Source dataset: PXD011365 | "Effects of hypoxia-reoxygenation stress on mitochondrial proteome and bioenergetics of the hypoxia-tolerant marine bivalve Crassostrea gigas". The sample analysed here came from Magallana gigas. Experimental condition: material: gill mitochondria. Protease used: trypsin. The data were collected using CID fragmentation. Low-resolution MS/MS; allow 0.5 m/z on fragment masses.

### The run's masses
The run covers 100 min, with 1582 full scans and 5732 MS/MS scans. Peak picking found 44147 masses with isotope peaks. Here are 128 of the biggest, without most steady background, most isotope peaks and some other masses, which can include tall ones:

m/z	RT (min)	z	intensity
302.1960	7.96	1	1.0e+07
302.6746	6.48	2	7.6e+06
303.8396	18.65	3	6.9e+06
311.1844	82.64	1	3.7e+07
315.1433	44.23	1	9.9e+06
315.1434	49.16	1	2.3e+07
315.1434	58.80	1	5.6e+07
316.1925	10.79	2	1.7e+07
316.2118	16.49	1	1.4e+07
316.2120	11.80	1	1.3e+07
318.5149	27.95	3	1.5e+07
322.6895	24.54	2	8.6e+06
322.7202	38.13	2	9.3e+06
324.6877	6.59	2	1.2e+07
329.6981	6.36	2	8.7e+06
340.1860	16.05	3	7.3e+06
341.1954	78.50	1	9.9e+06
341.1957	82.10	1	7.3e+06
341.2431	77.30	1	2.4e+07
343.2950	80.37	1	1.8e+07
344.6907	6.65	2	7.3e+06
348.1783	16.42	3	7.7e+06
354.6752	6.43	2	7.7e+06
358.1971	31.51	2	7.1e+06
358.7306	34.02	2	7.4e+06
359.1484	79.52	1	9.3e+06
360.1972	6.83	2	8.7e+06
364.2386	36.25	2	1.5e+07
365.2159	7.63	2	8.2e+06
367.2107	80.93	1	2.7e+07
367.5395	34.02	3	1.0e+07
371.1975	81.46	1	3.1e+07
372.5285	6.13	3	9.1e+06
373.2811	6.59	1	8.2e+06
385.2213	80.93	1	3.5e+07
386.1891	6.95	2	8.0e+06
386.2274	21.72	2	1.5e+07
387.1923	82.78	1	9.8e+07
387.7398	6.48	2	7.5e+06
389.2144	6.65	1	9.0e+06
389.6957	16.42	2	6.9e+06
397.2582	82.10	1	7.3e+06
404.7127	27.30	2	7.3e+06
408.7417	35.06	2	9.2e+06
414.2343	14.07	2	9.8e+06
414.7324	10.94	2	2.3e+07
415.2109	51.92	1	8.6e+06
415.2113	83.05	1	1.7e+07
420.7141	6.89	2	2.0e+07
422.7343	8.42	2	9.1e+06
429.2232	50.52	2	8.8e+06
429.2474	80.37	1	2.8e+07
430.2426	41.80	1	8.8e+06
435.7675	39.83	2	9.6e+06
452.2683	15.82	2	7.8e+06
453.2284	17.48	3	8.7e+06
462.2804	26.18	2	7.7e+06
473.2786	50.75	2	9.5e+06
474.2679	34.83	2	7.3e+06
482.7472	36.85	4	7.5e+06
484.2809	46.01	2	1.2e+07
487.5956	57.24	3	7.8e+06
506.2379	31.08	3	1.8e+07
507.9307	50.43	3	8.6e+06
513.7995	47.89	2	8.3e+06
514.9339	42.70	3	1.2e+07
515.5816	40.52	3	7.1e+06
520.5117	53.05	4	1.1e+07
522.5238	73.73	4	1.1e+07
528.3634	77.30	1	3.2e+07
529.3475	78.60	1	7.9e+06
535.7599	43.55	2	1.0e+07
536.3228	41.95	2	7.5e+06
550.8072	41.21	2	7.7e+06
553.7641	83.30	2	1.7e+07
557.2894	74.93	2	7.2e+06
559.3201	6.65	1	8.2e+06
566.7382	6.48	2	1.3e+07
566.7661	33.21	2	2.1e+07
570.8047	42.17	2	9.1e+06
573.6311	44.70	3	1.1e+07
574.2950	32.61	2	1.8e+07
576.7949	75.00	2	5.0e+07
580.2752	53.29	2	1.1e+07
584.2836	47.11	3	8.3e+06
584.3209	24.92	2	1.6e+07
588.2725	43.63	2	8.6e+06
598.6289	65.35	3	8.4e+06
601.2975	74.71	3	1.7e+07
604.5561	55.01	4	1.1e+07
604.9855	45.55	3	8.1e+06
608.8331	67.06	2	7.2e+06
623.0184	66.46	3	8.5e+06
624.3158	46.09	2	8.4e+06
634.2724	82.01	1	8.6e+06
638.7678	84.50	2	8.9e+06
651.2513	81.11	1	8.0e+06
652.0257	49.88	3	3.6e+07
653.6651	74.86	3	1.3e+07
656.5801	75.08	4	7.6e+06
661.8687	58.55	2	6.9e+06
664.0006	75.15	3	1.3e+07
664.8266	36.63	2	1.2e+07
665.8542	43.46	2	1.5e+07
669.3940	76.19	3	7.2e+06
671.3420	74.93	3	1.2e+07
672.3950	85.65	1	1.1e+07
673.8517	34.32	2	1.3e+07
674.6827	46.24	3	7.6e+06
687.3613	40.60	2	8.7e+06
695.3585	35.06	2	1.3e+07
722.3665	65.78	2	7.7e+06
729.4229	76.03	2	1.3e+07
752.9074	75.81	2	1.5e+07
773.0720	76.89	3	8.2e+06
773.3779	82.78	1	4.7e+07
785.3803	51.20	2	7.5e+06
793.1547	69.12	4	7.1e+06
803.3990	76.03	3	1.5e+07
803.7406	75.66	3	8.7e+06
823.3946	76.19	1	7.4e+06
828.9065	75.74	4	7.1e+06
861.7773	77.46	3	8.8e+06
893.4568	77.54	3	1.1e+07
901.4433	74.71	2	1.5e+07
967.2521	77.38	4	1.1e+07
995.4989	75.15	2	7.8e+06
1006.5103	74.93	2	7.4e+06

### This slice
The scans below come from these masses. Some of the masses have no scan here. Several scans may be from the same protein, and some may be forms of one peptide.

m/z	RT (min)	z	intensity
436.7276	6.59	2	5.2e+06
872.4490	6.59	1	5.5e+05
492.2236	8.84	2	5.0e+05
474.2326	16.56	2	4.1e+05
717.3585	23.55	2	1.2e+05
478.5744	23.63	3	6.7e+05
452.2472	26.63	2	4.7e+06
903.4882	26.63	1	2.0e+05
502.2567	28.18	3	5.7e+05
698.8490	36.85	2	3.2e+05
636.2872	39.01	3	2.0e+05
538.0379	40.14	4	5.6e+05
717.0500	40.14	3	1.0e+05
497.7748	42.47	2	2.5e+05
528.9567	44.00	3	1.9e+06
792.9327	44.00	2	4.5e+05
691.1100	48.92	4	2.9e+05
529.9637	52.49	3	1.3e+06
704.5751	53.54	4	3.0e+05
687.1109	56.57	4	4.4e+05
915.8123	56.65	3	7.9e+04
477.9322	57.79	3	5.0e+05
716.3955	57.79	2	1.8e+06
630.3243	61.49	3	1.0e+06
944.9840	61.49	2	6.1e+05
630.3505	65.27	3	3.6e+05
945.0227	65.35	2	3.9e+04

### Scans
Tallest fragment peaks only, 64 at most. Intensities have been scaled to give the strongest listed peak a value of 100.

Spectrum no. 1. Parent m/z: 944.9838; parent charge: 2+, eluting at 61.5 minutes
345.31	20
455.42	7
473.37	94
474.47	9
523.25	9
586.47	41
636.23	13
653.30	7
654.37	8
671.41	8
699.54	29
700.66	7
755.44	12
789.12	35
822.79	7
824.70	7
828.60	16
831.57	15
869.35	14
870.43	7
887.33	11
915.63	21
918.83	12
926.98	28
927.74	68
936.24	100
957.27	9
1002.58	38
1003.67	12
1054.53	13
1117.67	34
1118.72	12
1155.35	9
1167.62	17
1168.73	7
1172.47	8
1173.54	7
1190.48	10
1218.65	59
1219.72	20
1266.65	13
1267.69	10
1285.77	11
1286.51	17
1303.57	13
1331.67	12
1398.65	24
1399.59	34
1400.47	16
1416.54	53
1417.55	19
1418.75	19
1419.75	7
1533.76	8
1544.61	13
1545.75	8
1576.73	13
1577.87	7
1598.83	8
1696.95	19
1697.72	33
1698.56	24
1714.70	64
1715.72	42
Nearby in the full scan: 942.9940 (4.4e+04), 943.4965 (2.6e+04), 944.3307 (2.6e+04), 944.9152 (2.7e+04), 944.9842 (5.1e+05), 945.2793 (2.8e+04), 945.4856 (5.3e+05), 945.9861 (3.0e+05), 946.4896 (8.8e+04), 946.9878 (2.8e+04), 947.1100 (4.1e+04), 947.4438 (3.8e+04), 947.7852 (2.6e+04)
Match: QVQDSLTDSSELIQAVR
Confidence: near certain, 99%
Protein: Ribosome-binding protein 1 (CGI_10004563, K1PHS4, Magallana gigas)
Ions assigned:
345.31: y3
473.37: y4
586.47: y5
699.54: y6
828.60: y7
915.63: y8
1002.58: y9
1117.67: y10
1218.65: y11
1331.67: y12
1533.76: y14
831.57: y15^2
671.41: b6
1190.48: b11
1303.57: b12
455.42: y4-H2O
653.30: b6-H2O
654.37: b6-NH3
755.44: b7-NH3
1172.47: b11-H2O
1598.83: b15-NH3
1696.95: b16-H2O
936.24: p-H2O^2
474.47: y4 13C
700.66: y6 13C
1003.67: y9 13C
1118.72: y10 13C
1219.72: y11 13C

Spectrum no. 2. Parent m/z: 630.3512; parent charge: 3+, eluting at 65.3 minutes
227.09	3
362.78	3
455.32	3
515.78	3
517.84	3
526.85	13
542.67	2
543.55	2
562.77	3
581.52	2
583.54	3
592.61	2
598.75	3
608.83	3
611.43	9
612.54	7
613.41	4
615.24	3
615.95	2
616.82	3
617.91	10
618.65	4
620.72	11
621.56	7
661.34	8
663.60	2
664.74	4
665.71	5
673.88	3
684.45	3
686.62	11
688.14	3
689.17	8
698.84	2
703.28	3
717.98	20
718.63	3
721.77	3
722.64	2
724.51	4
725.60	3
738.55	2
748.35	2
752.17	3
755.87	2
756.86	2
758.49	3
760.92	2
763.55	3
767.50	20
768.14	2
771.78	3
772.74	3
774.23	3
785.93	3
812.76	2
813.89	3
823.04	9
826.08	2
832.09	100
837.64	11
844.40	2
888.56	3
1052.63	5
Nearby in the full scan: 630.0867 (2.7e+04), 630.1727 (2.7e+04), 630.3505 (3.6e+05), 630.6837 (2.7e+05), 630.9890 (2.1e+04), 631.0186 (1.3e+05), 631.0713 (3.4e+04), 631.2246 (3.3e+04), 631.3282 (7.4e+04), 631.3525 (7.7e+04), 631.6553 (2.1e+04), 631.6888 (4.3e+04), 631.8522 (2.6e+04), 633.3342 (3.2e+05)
Match: LLEVIRIPATSDATFDK
Confidence: near certain, 99%
Protein: Hydroxyacyl-coenzyme A dehydrogenase, mitochondrial (CGI_10007699, K1PLM3, Magallana gigas)
Ions assigned:
1052.63: y10
526.85: y10^2
583.54: y11^2
661.34: y12^2
717.98: y13^2
767.50: y14^2
832.09: y15^2
888.56: y16^2
227.09: b2
455.32: b4
724.51: b6
837.64: b7
823.04: y15-H2O^2

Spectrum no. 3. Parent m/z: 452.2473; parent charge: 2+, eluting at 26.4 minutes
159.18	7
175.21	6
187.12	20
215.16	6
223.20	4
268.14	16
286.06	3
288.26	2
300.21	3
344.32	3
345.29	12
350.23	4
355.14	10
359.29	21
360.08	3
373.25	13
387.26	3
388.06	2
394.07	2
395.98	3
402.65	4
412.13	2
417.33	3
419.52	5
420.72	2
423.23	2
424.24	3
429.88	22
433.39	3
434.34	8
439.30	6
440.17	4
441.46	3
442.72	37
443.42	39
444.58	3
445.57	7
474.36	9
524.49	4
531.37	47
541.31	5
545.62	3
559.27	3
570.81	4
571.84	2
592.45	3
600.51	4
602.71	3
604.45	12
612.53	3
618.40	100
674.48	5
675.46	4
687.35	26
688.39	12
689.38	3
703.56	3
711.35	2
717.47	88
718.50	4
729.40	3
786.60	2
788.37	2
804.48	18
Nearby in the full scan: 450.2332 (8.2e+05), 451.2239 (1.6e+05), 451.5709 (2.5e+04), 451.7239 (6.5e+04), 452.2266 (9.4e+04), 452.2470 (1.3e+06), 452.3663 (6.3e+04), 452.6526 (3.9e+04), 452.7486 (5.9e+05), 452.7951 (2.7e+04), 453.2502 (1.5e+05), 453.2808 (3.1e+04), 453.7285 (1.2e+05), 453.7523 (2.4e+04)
Match: VSVSGEGLR
Confidence: near certain, 99%
Protein: Filamin-B (A0A8W8IRX2, Magallana gigas)
Ions assigned:
175.21: y1
288.26: y2
345.29: y3
474.36: y4
531.37: y5
618.40: y6
717.47: y7
359.29: y7^2
804.48: y8
187.12: b2
373.25: b4
559.27: b6
729.40: b8
268.14: b3-H2O
541.31: b6-H2O
711.35: b8-H2O
159.18: a2
443.42: p-H2O^2
718.50: y7 13C

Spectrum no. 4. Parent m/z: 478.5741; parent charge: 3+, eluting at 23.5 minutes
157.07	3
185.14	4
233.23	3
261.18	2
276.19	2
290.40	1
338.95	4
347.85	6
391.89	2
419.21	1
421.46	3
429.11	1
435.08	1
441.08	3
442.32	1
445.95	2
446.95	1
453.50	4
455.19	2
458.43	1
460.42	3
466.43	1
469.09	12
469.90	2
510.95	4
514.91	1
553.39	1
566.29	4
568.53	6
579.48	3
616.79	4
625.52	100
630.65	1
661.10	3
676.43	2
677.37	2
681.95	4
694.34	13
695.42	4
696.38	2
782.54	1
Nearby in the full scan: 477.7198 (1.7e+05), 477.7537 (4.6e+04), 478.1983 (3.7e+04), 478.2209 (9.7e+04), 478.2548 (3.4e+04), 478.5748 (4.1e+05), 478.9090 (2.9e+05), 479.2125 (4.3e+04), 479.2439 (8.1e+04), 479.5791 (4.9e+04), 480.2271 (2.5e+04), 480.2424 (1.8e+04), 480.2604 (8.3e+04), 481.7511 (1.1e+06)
Match: ALNDASSKELEEK
Confidence: near certain, 99%
Protein: Ribosome-binding protein 1 (CGI_10004563, K1PHS4, Magallana gigas)
Ions assigned:
510.95: y9^2
568.53: y10^2
625.52: y11^2
681.95: y12^2
185.14: b2
157.07: a2

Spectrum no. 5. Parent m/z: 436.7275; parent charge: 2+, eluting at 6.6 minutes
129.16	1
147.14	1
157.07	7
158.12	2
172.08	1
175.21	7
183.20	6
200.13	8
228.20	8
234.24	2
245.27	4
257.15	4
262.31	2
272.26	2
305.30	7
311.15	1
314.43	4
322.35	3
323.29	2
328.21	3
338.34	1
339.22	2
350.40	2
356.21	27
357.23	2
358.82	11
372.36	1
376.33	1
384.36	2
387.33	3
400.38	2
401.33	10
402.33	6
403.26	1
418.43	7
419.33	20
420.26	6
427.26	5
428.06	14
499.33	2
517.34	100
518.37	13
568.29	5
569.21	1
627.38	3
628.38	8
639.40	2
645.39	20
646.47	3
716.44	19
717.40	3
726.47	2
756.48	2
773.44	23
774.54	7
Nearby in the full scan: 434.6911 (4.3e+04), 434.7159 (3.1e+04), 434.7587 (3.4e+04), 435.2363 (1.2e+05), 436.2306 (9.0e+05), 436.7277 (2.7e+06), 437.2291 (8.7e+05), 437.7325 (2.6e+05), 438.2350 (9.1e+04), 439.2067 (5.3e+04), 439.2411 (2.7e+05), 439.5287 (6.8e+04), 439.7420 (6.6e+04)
Match: VGAQPDASK
Confidence: near certain, 99%
Protein: Filamin-B (A0A8W8IRX2, Magallana gigas)
Ions assigned:
147.14: y1
234.24: y2
305.30: y3
517.34: y5
645.39: y6
716.44: y7
358.82: y7^2
773.44: y8
387.33: y8^2
157.07: b2
228.20: b3
356.21: b4
568.29: b6
639.40: b7
627.38: y6-H2O
628.38: y6-NH3
339.22: b4-NH3
200.13: a3
328.21: a4
428.06: p-H2O^2
357.23: b4 13C
518.37: y5 13C
569.21: b6 13C
646.47: y6 13C
717.40: y7 13C
774.54: y8 13C

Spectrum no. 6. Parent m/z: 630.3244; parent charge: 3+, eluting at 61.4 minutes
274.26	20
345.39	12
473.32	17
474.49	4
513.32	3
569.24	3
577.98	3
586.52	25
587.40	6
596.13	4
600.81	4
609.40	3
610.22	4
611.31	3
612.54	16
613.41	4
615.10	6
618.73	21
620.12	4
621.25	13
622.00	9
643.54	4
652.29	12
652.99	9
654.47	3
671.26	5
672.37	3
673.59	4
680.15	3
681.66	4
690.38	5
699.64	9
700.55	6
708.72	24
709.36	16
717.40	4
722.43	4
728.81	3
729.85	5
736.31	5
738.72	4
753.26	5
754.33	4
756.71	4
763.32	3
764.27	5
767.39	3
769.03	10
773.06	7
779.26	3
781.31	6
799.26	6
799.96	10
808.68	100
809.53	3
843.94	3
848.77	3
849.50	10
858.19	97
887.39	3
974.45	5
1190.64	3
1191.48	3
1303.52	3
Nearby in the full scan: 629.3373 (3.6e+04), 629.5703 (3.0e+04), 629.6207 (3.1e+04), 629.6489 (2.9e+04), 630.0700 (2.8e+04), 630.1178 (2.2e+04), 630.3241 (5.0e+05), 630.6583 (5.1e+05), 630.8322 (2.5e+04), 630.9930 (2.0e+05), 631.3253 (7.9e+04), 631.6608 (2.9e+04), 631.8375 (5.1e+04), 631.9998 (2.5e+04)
Same neutral mass as scan 1, at another charge and at about the same time. The peaks in common include scan 1's b11, y3, y4, y5 and y6.
Match: QVQDSLTDSSELIQAVR
Confidence: near certain, 99%
Protein: Ribosome-binding protein 1 (CGI_10004563, K1PHS4, Magallana gigas)
Ions assigned:
274.26: y2
345.39: y3
473.32: y4
586.52: y5
699.64: y6
767.39: y14^2
887.39: b8
974.45: b9
1190.64: b11
652.29: b12^2
708.72: b13^2
773.06: b14^2
808.68: b15^2
858.19: b16^2
654.47: b6-NH3
474.49: y4 13C
587.40: y5 13C

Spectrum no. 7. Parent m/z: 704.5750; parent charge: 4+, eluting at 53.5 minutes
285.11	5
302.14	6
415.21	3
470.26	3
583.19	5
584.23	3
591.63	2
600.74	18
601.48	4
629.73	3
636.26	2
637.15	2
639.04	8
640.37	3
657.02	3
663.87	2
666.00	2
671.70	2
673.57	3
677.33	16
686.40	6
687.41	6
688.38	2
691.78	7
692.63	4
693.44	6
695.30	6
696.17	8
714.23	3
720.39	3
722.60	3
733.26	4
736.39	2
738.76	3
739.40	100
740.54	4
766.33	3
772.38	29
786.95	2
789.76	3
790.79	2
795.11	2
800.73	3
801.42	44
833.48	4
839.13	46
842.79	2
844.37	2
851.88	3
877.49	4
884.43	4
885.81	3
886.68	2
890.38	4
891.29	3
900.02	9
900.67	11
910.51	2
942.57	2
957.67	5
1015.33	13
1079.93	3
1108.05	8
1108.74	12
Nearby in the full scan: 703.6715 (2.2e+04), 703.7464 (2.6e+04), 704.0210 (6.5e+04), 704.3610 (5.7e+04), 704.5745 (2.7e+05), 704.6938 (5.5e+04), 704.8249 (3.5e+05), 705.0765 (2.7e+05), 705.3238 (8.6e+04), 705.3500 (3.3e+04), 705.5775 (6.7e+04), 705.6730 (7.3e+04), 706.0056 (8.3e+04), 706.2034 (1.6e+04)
Match: WDISVGEDDPEEVEQVKEQHYQR
Confidence: near certain, 99%
Protein: Dynamin-type G domain-containing protein (A0A8W8K731, Magallana gigas)
Ions assigned:
786.95: y12^2
900.02: y14^2
600.74: y14^3
1015.33: y16^2
677.33: y16^3
1108.05: y18^2
739.40: y18^3
772.38: y19^3
839.13: y21^3
302.14: b2
415.21: b3
884.43: b8-H2O

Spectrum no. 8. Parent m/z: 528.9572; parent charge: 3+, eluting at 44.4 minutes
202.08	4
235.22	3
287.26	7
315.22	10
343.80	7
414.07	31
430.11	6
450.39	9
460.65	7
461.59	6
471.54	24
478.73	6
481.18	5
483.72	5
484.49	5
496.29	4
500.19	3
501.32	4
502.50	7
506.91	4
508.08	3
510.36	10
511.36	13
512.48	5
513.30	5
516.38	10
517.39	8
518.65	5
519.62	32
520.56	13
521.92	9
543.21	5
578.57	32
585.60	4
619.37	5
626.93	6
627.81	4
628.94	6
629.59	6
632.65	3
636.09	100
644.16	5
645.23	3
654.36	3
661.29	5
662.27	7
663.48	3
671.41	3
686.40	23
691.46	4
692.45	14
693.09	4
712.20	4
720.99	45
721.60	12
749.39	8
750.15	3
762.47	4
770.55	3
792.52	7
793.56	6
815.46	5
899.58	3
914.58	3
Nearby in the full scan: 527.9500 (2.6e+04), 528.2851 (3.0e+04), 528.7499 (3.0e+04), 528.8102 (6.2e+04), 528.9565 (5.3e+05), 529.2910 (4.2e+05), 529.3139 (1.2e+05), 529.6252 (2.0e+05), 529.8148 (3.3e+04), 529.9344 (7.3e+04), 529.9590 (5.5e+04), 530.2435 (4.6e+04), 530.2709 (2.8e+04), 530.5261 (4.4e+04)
Match: SGGLDIKVEGPNSIAK
Confidence: near certain, 99%
Protein: Filamin-B (A0A8W8IRX2, Magallana gigas)
Ions assigned:
686.40: y7
815.46: y8
914.58: y9
521.92: y10^2
578.57: y11^2
636.09: y12^2
692.45: y13^2
720.99: y14^2
749.39: y15^2
202.08: b3
315.22: b4
430.11: b5
543.21: b6
671.41: b7
770.55: b8
899.58: b9
450.39: b9^2
654.36: b7-NH3

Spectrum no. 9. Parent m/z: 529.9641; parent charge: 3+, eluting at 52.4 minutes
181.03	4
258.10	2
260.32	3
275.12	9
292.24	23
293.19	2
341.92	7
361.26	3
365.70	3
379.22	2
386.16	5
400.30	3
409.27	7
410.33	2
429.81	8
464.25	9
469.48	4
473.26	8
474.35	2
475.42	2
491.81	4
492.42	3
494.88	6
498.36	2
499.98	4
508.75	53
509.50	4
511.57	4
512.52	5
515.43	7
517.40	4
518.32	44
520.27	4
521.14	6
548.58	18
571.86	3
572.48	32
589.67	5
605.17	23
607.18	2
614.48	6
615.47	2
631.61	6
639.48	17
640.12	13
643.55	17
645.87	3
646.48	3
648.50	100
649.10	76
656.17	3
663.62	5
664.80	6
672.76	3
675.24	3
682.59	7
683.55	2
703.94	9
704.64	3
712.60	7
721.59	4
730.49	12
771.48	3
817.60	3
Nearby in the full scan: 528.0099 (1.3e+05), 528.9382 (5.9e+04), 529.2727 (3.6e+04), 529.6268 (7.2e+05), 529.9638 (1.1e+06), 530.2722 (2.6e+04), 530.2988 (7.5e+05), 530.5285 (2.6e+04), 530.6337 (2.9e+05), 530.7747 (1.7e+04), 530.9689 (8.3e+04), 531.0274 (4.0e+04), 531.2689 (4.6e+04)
Match: RLVFDVSQAGPGTLK
Confidence: near certain, 99%
Protein: Filamin-B (A0A8W8IRX2, Magallana gigas)
Ions assigned:
260.32: y2
515.43: y5
572.48: y6
643.55: y7
771.48: y8
429.81: y9^2
730.49: b6
817.60: b7
473.26: b8^2
508.75: b9^2

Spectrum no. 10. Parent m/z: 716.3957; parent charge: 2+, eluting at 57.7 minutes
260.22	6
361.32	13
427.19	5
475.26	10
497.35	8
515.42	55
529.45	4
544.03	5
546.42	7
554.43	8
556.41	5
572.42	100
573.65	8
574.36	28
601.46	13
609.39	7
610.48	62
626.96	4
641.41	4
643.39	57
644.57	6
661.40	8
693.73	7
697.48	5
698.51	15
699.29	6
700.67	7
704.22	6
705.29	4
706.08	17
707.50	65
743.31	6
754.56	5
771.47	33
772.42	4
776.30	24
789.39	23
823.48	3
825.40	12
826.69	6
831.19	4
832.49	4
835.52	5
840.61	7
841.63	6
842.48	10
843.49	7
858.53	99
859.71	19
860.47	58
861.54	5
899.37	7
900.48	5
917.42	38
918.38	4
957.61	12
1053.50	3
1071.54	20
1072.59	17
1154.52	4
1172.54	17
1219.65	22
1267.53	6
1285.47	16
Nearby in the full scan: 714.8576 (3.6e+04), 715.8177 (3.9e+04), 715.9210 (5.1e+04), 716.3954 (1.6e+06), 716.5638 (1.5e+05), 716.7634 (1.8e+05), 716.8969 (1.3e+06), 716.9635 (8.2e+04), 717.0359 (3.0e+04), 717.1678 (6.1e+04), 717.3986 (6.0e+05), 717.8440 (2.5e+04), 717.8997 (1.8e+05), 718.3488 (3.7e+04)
Compared with scan 9, the neutral mass is about 156.09 Da lighter. The peaks in common include scan 9's y2, y5, y6, y7 and y8. Shifted by that mass: scan 9's b6 to 574.36 (b5 here), b7 to 661.40 (b6 here).
Match: LVFDVSQAGPGTLK
Confidence: near certain, 99%
Protein: Filamin-B (A0A8W8IRX2, Magallana gigas)
Ions assigned:
260.22: y2
361.32: y3
515.42: y5
572.42: y6
643.39: y7
771.47: y8
858.53: y9
957.61: y10
1072.59: y11
1219.65: y12
610.48: y12^2
475.26: b4
574.36: b5
661.40: b6
789.39: b7
860.47: b8
917.42: b9
1071.54: b11
1172.54: b12
497.35: y5-H2O
554.43: y6-H2O
840.61: y9-H2O
601.46: y12-H2O^2
556.41: b5-H2O
842.48: b8-H2O
1053.50: b11-H2O
1154.52: b12-H2O
546.42: a5
832.49: a8
707.50: p-H2O^2
644.57: y7 13C
859.71: y9 13C
861.54: b8 13C
918.38: b9 13C

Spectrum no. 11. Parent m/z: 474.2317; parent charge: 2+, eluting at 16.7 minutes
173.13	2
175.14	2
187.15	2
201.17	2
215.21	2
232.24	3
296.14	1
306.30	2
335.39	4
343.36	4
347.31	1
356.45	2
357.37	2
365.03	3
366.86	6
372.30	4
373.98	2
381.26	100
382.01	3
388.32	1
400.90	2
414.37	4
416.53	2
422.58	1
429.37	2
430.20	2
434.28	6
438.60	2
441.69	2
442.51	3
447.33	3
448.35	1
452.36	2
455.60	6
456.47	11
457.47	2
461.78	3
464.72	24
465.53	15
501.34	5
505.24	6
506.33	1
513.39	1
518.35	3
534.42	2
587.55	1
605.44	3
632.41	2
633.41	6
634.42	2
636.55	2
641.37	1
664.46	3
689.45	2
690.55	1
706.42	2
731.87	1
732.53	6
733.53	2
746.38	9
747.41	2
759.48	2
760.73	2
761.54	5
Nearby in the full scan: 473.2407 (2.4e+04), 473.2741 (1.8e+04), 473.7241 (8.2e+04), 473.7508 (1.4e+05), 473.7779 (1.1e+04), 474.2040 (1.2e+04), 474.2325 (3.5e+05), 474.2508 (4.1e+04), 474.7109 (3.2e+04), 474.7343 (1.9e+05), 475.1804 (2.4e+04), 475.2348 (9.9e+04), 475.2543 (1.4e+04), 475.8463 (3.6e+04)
Match: ADPYSAPAR
Confidence: near certain, 99%
Protein: a variant or close relative of Vinculin (CGI_10014632, K1P339, Magallana gigas)
Ions assigned:
343.36: y3
414.37: y4
501.34: y5
664.46: y6
761.54: y7
381.26: y7^2
187.15: b2
447.33: b4
605.44: b6
429.37: b4-H2O

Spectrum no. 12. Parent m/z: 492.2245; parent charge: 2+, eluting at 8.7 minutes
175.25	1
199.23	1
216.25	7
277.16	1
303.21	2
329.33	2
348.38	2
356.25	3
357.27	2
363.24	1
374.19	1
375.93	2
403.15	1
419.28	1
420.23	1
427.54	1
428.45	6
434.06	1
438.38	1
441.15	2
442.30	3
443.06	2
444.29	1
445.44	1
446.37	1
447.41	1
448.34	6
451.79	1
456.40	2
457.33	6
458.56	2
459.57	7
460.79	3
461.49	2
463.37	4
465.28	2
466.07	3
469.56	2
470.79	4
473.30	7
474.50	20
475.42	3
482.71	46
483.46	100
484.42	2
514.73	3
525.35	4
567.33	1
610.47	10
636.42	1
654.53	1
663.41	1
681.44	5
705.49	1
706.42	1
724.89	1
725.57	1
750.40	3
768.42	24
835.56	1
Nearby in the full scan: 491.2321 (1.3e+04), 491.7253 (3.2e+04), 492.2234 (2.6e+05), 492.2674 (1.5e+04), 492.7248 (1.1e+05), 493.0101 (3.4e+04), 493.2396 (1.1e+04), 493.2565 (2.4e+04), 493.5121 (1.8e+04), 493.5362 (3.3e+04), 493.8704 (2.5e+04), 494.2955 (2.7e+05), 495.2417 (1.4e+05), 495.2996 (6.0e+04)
Match: TNSAFDSNK
Confidence: near certain, 99%
Protein: Mitochondria-eating protein C-terminal domain-containing protein (A0A8W8KSA7, Magallana gigas)
Ions assigned:
348.38: y3
463.37: y4
610.47: y5
681.44: y6
768.42: y7
216.25: b2
750.40: y7-H2O
356.25: b4-H2O
483.46: p-H2O^2

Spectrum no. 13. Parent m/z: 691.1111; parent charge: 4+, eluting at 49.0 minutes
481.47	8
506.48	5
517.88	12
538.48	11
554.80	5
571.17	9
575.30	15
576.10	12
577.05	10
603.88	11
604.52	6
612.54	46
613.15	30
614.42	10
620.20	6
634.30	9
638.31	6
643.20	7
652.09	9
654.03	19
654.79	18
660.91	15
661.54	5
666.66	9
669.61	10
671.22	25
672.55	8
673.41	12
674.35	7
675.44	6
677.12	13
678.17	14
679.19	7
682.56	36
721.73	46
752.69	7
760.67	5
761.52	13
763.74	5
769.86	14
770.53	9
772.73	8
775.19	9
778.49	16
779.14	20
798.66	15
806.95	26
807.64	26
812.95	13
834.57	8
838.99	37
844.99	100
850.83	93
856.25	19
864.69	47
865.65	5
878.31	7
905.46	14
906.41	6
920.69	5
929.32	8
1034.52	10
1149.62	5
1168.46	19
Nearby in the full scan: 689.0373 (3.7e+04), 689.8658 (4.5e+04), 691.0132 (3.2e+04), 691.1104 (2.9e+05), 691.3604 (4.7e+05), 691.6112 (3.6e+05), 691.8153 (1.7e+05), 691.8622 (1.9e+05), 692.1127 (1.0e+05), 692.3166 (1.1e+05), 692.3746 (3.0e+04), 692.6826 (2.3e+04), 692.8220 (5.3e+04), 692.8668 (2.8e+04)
Match: LVILHEEAEDGNAM[+15.9949]PDLARPVQTVK
Confidence: near certain, 99%
Protein: Vinculin (CGI_10014632, K1P339, Magallana gigas)
Ions assigned:
671.22: y6
506.48: y9^2
612.54: y11^2
721.73: y13^2
778.49: y14^2
806.95: y15^2
538.48: y15^3
864.69: y16^2
775.19: y21^3
812.95: y22^3
850.83: y23^3
834.57: b7
905.46: b8
1034.52: b9
517.88: b9^2
1149.62: b10
575.30: b10^2
603.88: b11^2
660.91: b12^2
906.41: b8 13C

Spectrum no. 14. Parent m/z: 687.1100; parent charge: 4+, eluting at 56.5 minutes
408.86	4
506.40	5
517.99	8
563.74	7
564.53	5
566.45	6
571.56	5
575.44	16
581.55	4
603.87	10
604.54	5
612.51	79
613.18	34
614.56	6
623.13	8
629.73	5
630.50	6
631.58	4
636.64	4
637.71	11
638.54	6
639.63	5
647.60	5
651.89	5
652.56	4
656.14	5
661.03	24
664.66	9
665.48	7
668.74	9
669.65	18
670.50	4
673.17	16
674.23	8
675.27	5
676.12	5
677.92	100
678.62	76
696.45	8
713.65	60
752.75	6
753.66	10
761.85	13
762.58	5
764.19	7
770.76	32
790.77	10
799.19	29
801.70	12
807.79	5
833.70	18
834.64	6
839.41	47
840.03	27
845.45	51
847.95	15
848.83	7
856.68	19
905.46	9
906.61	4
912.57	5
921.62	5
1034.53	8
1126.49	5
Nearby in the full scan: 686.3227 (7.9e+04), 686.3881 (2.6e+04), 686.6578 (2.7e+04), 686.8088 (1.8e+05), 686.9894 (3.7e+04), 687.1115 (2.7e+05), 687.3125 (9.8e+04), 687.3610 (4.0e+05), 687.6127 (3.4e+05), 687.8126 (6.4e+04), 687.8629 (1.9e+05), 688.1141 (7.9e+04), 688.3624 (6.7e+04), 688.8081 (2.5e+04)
Against scan 13, the neutral mass is about 16.00 Da lighter. Recurring here: scan 13's b8, b9, b9^2, b10^2, b11^2, b12^2 and y11^2. Shifted by that mass, divided by the ion's charge: that scan's y13^2 to 713.65, y14^2 to 770.76, y15^2 to 799.19, y16^2 to 856.68, y23^3 to 845.45.
Match: LVILHEEAEDGNAMPDLARPVQTVK
Confidence: near certain, 99%
Protein: Vinculin (CGI_10014632, K1P339, Magallana gigas)
Ions assigned:
612.51: y11^2
677.92: y12^2
713.65: y13^2
770.76: y14^2
799.19: y15^2
856.68: y16^2
845.45: y23^3
905.46: b8
1034.53: b9
517.99: b9^2
575.44: b10^2
603.87: b11^2
661.03: b12^2
696.45: b13^2
906.61: b8 13C

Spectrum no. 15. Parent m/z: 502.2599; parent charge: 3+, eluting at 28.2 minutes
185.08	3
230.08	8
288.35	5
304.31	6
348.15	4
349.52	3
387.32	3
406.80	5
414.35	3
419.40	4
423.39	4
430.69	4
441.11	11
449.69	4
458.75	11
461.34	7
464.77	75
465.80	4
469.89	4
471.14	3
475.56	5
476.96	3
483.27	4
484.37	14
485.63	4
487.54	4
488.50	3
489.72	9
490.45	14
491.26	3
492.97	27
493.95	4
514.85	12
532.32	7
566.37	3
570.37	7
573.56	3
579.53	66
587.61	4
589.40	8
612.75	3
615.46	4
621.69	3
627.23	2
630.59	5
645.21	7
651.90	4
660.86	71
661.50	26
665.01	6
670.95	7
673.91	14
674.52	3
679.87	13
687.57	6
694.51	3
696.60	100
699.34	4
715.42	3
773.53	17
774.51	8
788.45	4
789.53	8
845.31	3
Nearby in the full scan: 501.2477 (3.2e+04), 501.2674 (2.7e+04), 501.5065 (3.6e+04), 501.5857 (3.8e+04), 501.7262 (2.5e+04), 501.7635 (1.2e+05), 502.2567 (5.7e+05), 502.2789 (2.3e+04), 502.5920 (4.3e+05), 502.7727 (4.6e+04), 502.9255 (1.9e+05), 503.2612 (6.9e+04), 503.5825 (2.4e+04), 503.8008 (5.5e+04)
Match: SASSAQIAEAQSQVK
Confidence: near certain, 99%
Protein: Ribosome-binding protein 1 (CGI_10004563, K1PHS4, Magallana gigas)
Ions assigned:
461.34: y4
589.40: y5
789.53: y7
673.91: y13^2
532.32: b6
458.75: b10^2
679.87: b14^2

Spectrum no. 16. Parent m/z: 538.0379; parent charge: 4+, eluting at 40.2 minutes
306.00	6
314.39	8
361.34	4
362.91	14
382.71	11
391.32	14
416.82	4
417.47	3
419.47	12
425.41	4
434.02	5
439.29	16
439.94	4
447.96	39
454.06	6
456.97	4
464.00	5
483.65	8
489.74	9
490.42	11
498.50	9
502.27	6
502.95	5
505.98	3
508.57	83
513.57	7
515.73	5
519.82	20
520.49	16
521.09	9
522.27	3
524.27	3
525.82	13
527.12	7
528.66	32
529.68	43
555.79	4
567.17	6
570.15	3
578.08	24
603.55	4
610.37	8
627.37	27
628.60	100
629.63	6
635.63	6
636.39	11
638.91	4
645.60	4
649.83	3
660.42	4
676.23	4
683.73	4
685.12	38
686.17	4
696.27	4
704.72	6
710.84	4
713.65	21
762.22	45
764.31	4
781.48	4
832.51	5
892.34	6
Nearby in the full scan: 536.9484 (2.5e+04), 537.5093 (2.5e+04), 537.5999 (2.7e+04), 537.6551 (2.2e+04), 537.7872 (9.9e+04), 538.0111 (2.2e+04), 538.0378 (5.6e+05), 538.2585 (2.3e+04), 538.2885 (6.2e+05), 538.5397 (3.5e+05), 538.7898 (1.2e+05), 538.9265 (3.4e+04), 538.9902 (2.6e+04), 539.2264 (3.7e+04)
Match: LRDQNPGITDLSDPNRPLK
Confidence: near certain, 99%
Protein: Mitochondria-eating protein C-terminal domain-containing protein (A0A8W8KSA7, Magallana gigas)
Ions assigned:
520.49: y9^2
578.08: y10^2
628.60: y11^2
419.47: y11^3
685.12: y12^2
508.57: y14^3
781.48: b7
391.32: b7^2
447.96: b8^2
498.50: b9^2
362.91: b6^2 or y6^2
489.74: b9-NH3^2 or b9-H2O^2
610.37: y5-NH3 or b5-NH3
627.37: y5 or b5
713.65: y13^2 or b13^2
762.22: y14^2 or b14^2

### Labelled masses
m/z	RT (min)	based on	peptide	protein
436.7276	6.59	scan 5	VGAQPDASK	Filamin-B (A0A8W8IRX2)
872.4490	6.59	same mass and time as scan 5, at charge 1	VGAQPDASK	Filamin-B (A0A8W8IRX2)
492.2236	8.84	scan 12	TNSAFDSNK	Mitochondria-eating protein C-terminal domain-containing protein (A0A8W8KSA7)
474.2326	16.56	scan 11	ADPYSAPAR	a variant or close relative of Vinculin (K1P339)
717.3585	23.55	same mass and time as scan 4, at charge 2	ALNDASSKELEEK	Ribosome-binding protein 1 (K1PHS4)
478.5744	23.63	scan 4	ALNDASSKELEEK	Ribosome-binding protein 1 (K1PHS4)
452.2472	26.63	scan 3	VSVSGEGLR	Filamin-B (A0A8W8IRX2)
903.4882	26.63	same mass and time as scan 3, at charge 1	VSVSGEGLR	Filamin-B (A0A8W8IRX2)
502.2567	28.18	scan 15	SASSAQIAEAQSQVK	Ribosome-binding protein 1 (K1PHS4)
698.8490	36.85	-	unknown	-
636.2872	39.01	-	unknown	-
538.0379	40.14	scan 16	LRDQNPGITDLSDPNRPLK	Mitochondria-eating protein C-terminal domain-containing protein (A0A8W8KSA7)
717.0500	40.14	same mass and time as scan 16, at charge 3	LRDQNPGITDLSDPNRPLK	Mitochondria-eating protein C-terminal domain-containing protein (A0A8W8KSA7)
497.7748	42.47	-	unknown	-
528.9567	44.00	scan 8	SGGLDIKVEGPNSIAK	Filamin-B (A0A8W8IRX2)
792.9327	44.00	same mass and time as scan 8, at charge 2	SGGLDIKVEGPNSIAK	Filamin-B (A0A8W8IRX2)
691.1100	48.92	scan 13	LVILHEEAEDGNAM[+15.9949]PDLARPVQTVK	Vinculin (K1P339)
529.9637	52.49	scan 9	RLVFDVSQAGPGTLK	Filamin-B (A0A8W8IRX2)
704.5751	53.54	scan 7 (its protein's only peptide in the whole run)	WDISVGEDDPEEVEQVKEQHYQR	Dynamin-type G domain-containing protein (A0A8W8K731) (rests on one peptide)
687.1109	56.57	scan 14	LVILHEEAEDGNAMPDLARPVQTVK	Vinculin (K1P339)
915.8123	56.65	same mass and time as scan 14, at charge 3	LVILHEEAEDGNAMPDLARPVQTVK	Vinculin (K1P339)
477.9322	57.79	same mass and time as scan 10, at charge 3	LVFDVSQAGPGTLK	Filamin-B (A0A8W8IRX2)
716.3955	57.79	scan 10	LVFDVSQAGPGTLK	Filamin-B (A0A8W8IRX2)
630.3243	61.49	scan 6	QVQDSLTDSSELIQAVR	Ribosome-binding protein 1 (K1PHS4)
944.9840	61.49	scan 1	QVQDSLTDSSELIQAVR	Ribosome-binding protein 1 (K1PHS4)
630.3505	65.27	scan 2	LLEVIRIPATSDATFDK	Hydroxyacyl-coenzyme A dehydrogenase, mitochondrial (K1PLM3)
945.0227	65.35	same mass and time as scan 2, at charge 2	LLEVIRIPATSDATFDK	Hydroxyacyl-coenzyme A dehydrogenase, mitochondrial (K1PLM3)

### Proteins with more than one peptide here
- Scans 1, 4, 6 and 15: 3 peptides of Ribosome-binding protein 1 (CGI_10004563, K1PHS4, Magallana gigas). These scans cover residues 206-222, 488-500 and 773-787 of its 1058 residues.
- Scans 3, 5, 8, 9 and 10: 5 peptides of Filamin-B (A0A8W8IRX2, Magallana gigas). These scans cover residues 382-397, 470-484, 646-654 and 731-739 of its 861 residues.
- Scans 11, 13 and 14: 2 peptides of Vinculin (CGI_10014632, K1P339, Magallana gigas) or of its close relatives.
- Scans 12 and 16: 2 peptides of Mitochondria-eating protein C-terminal domain-containing protein (A0A8W8KSA7, Magallana gigas). These scans cover residues 373-391 and 545-553 of its 773 residues.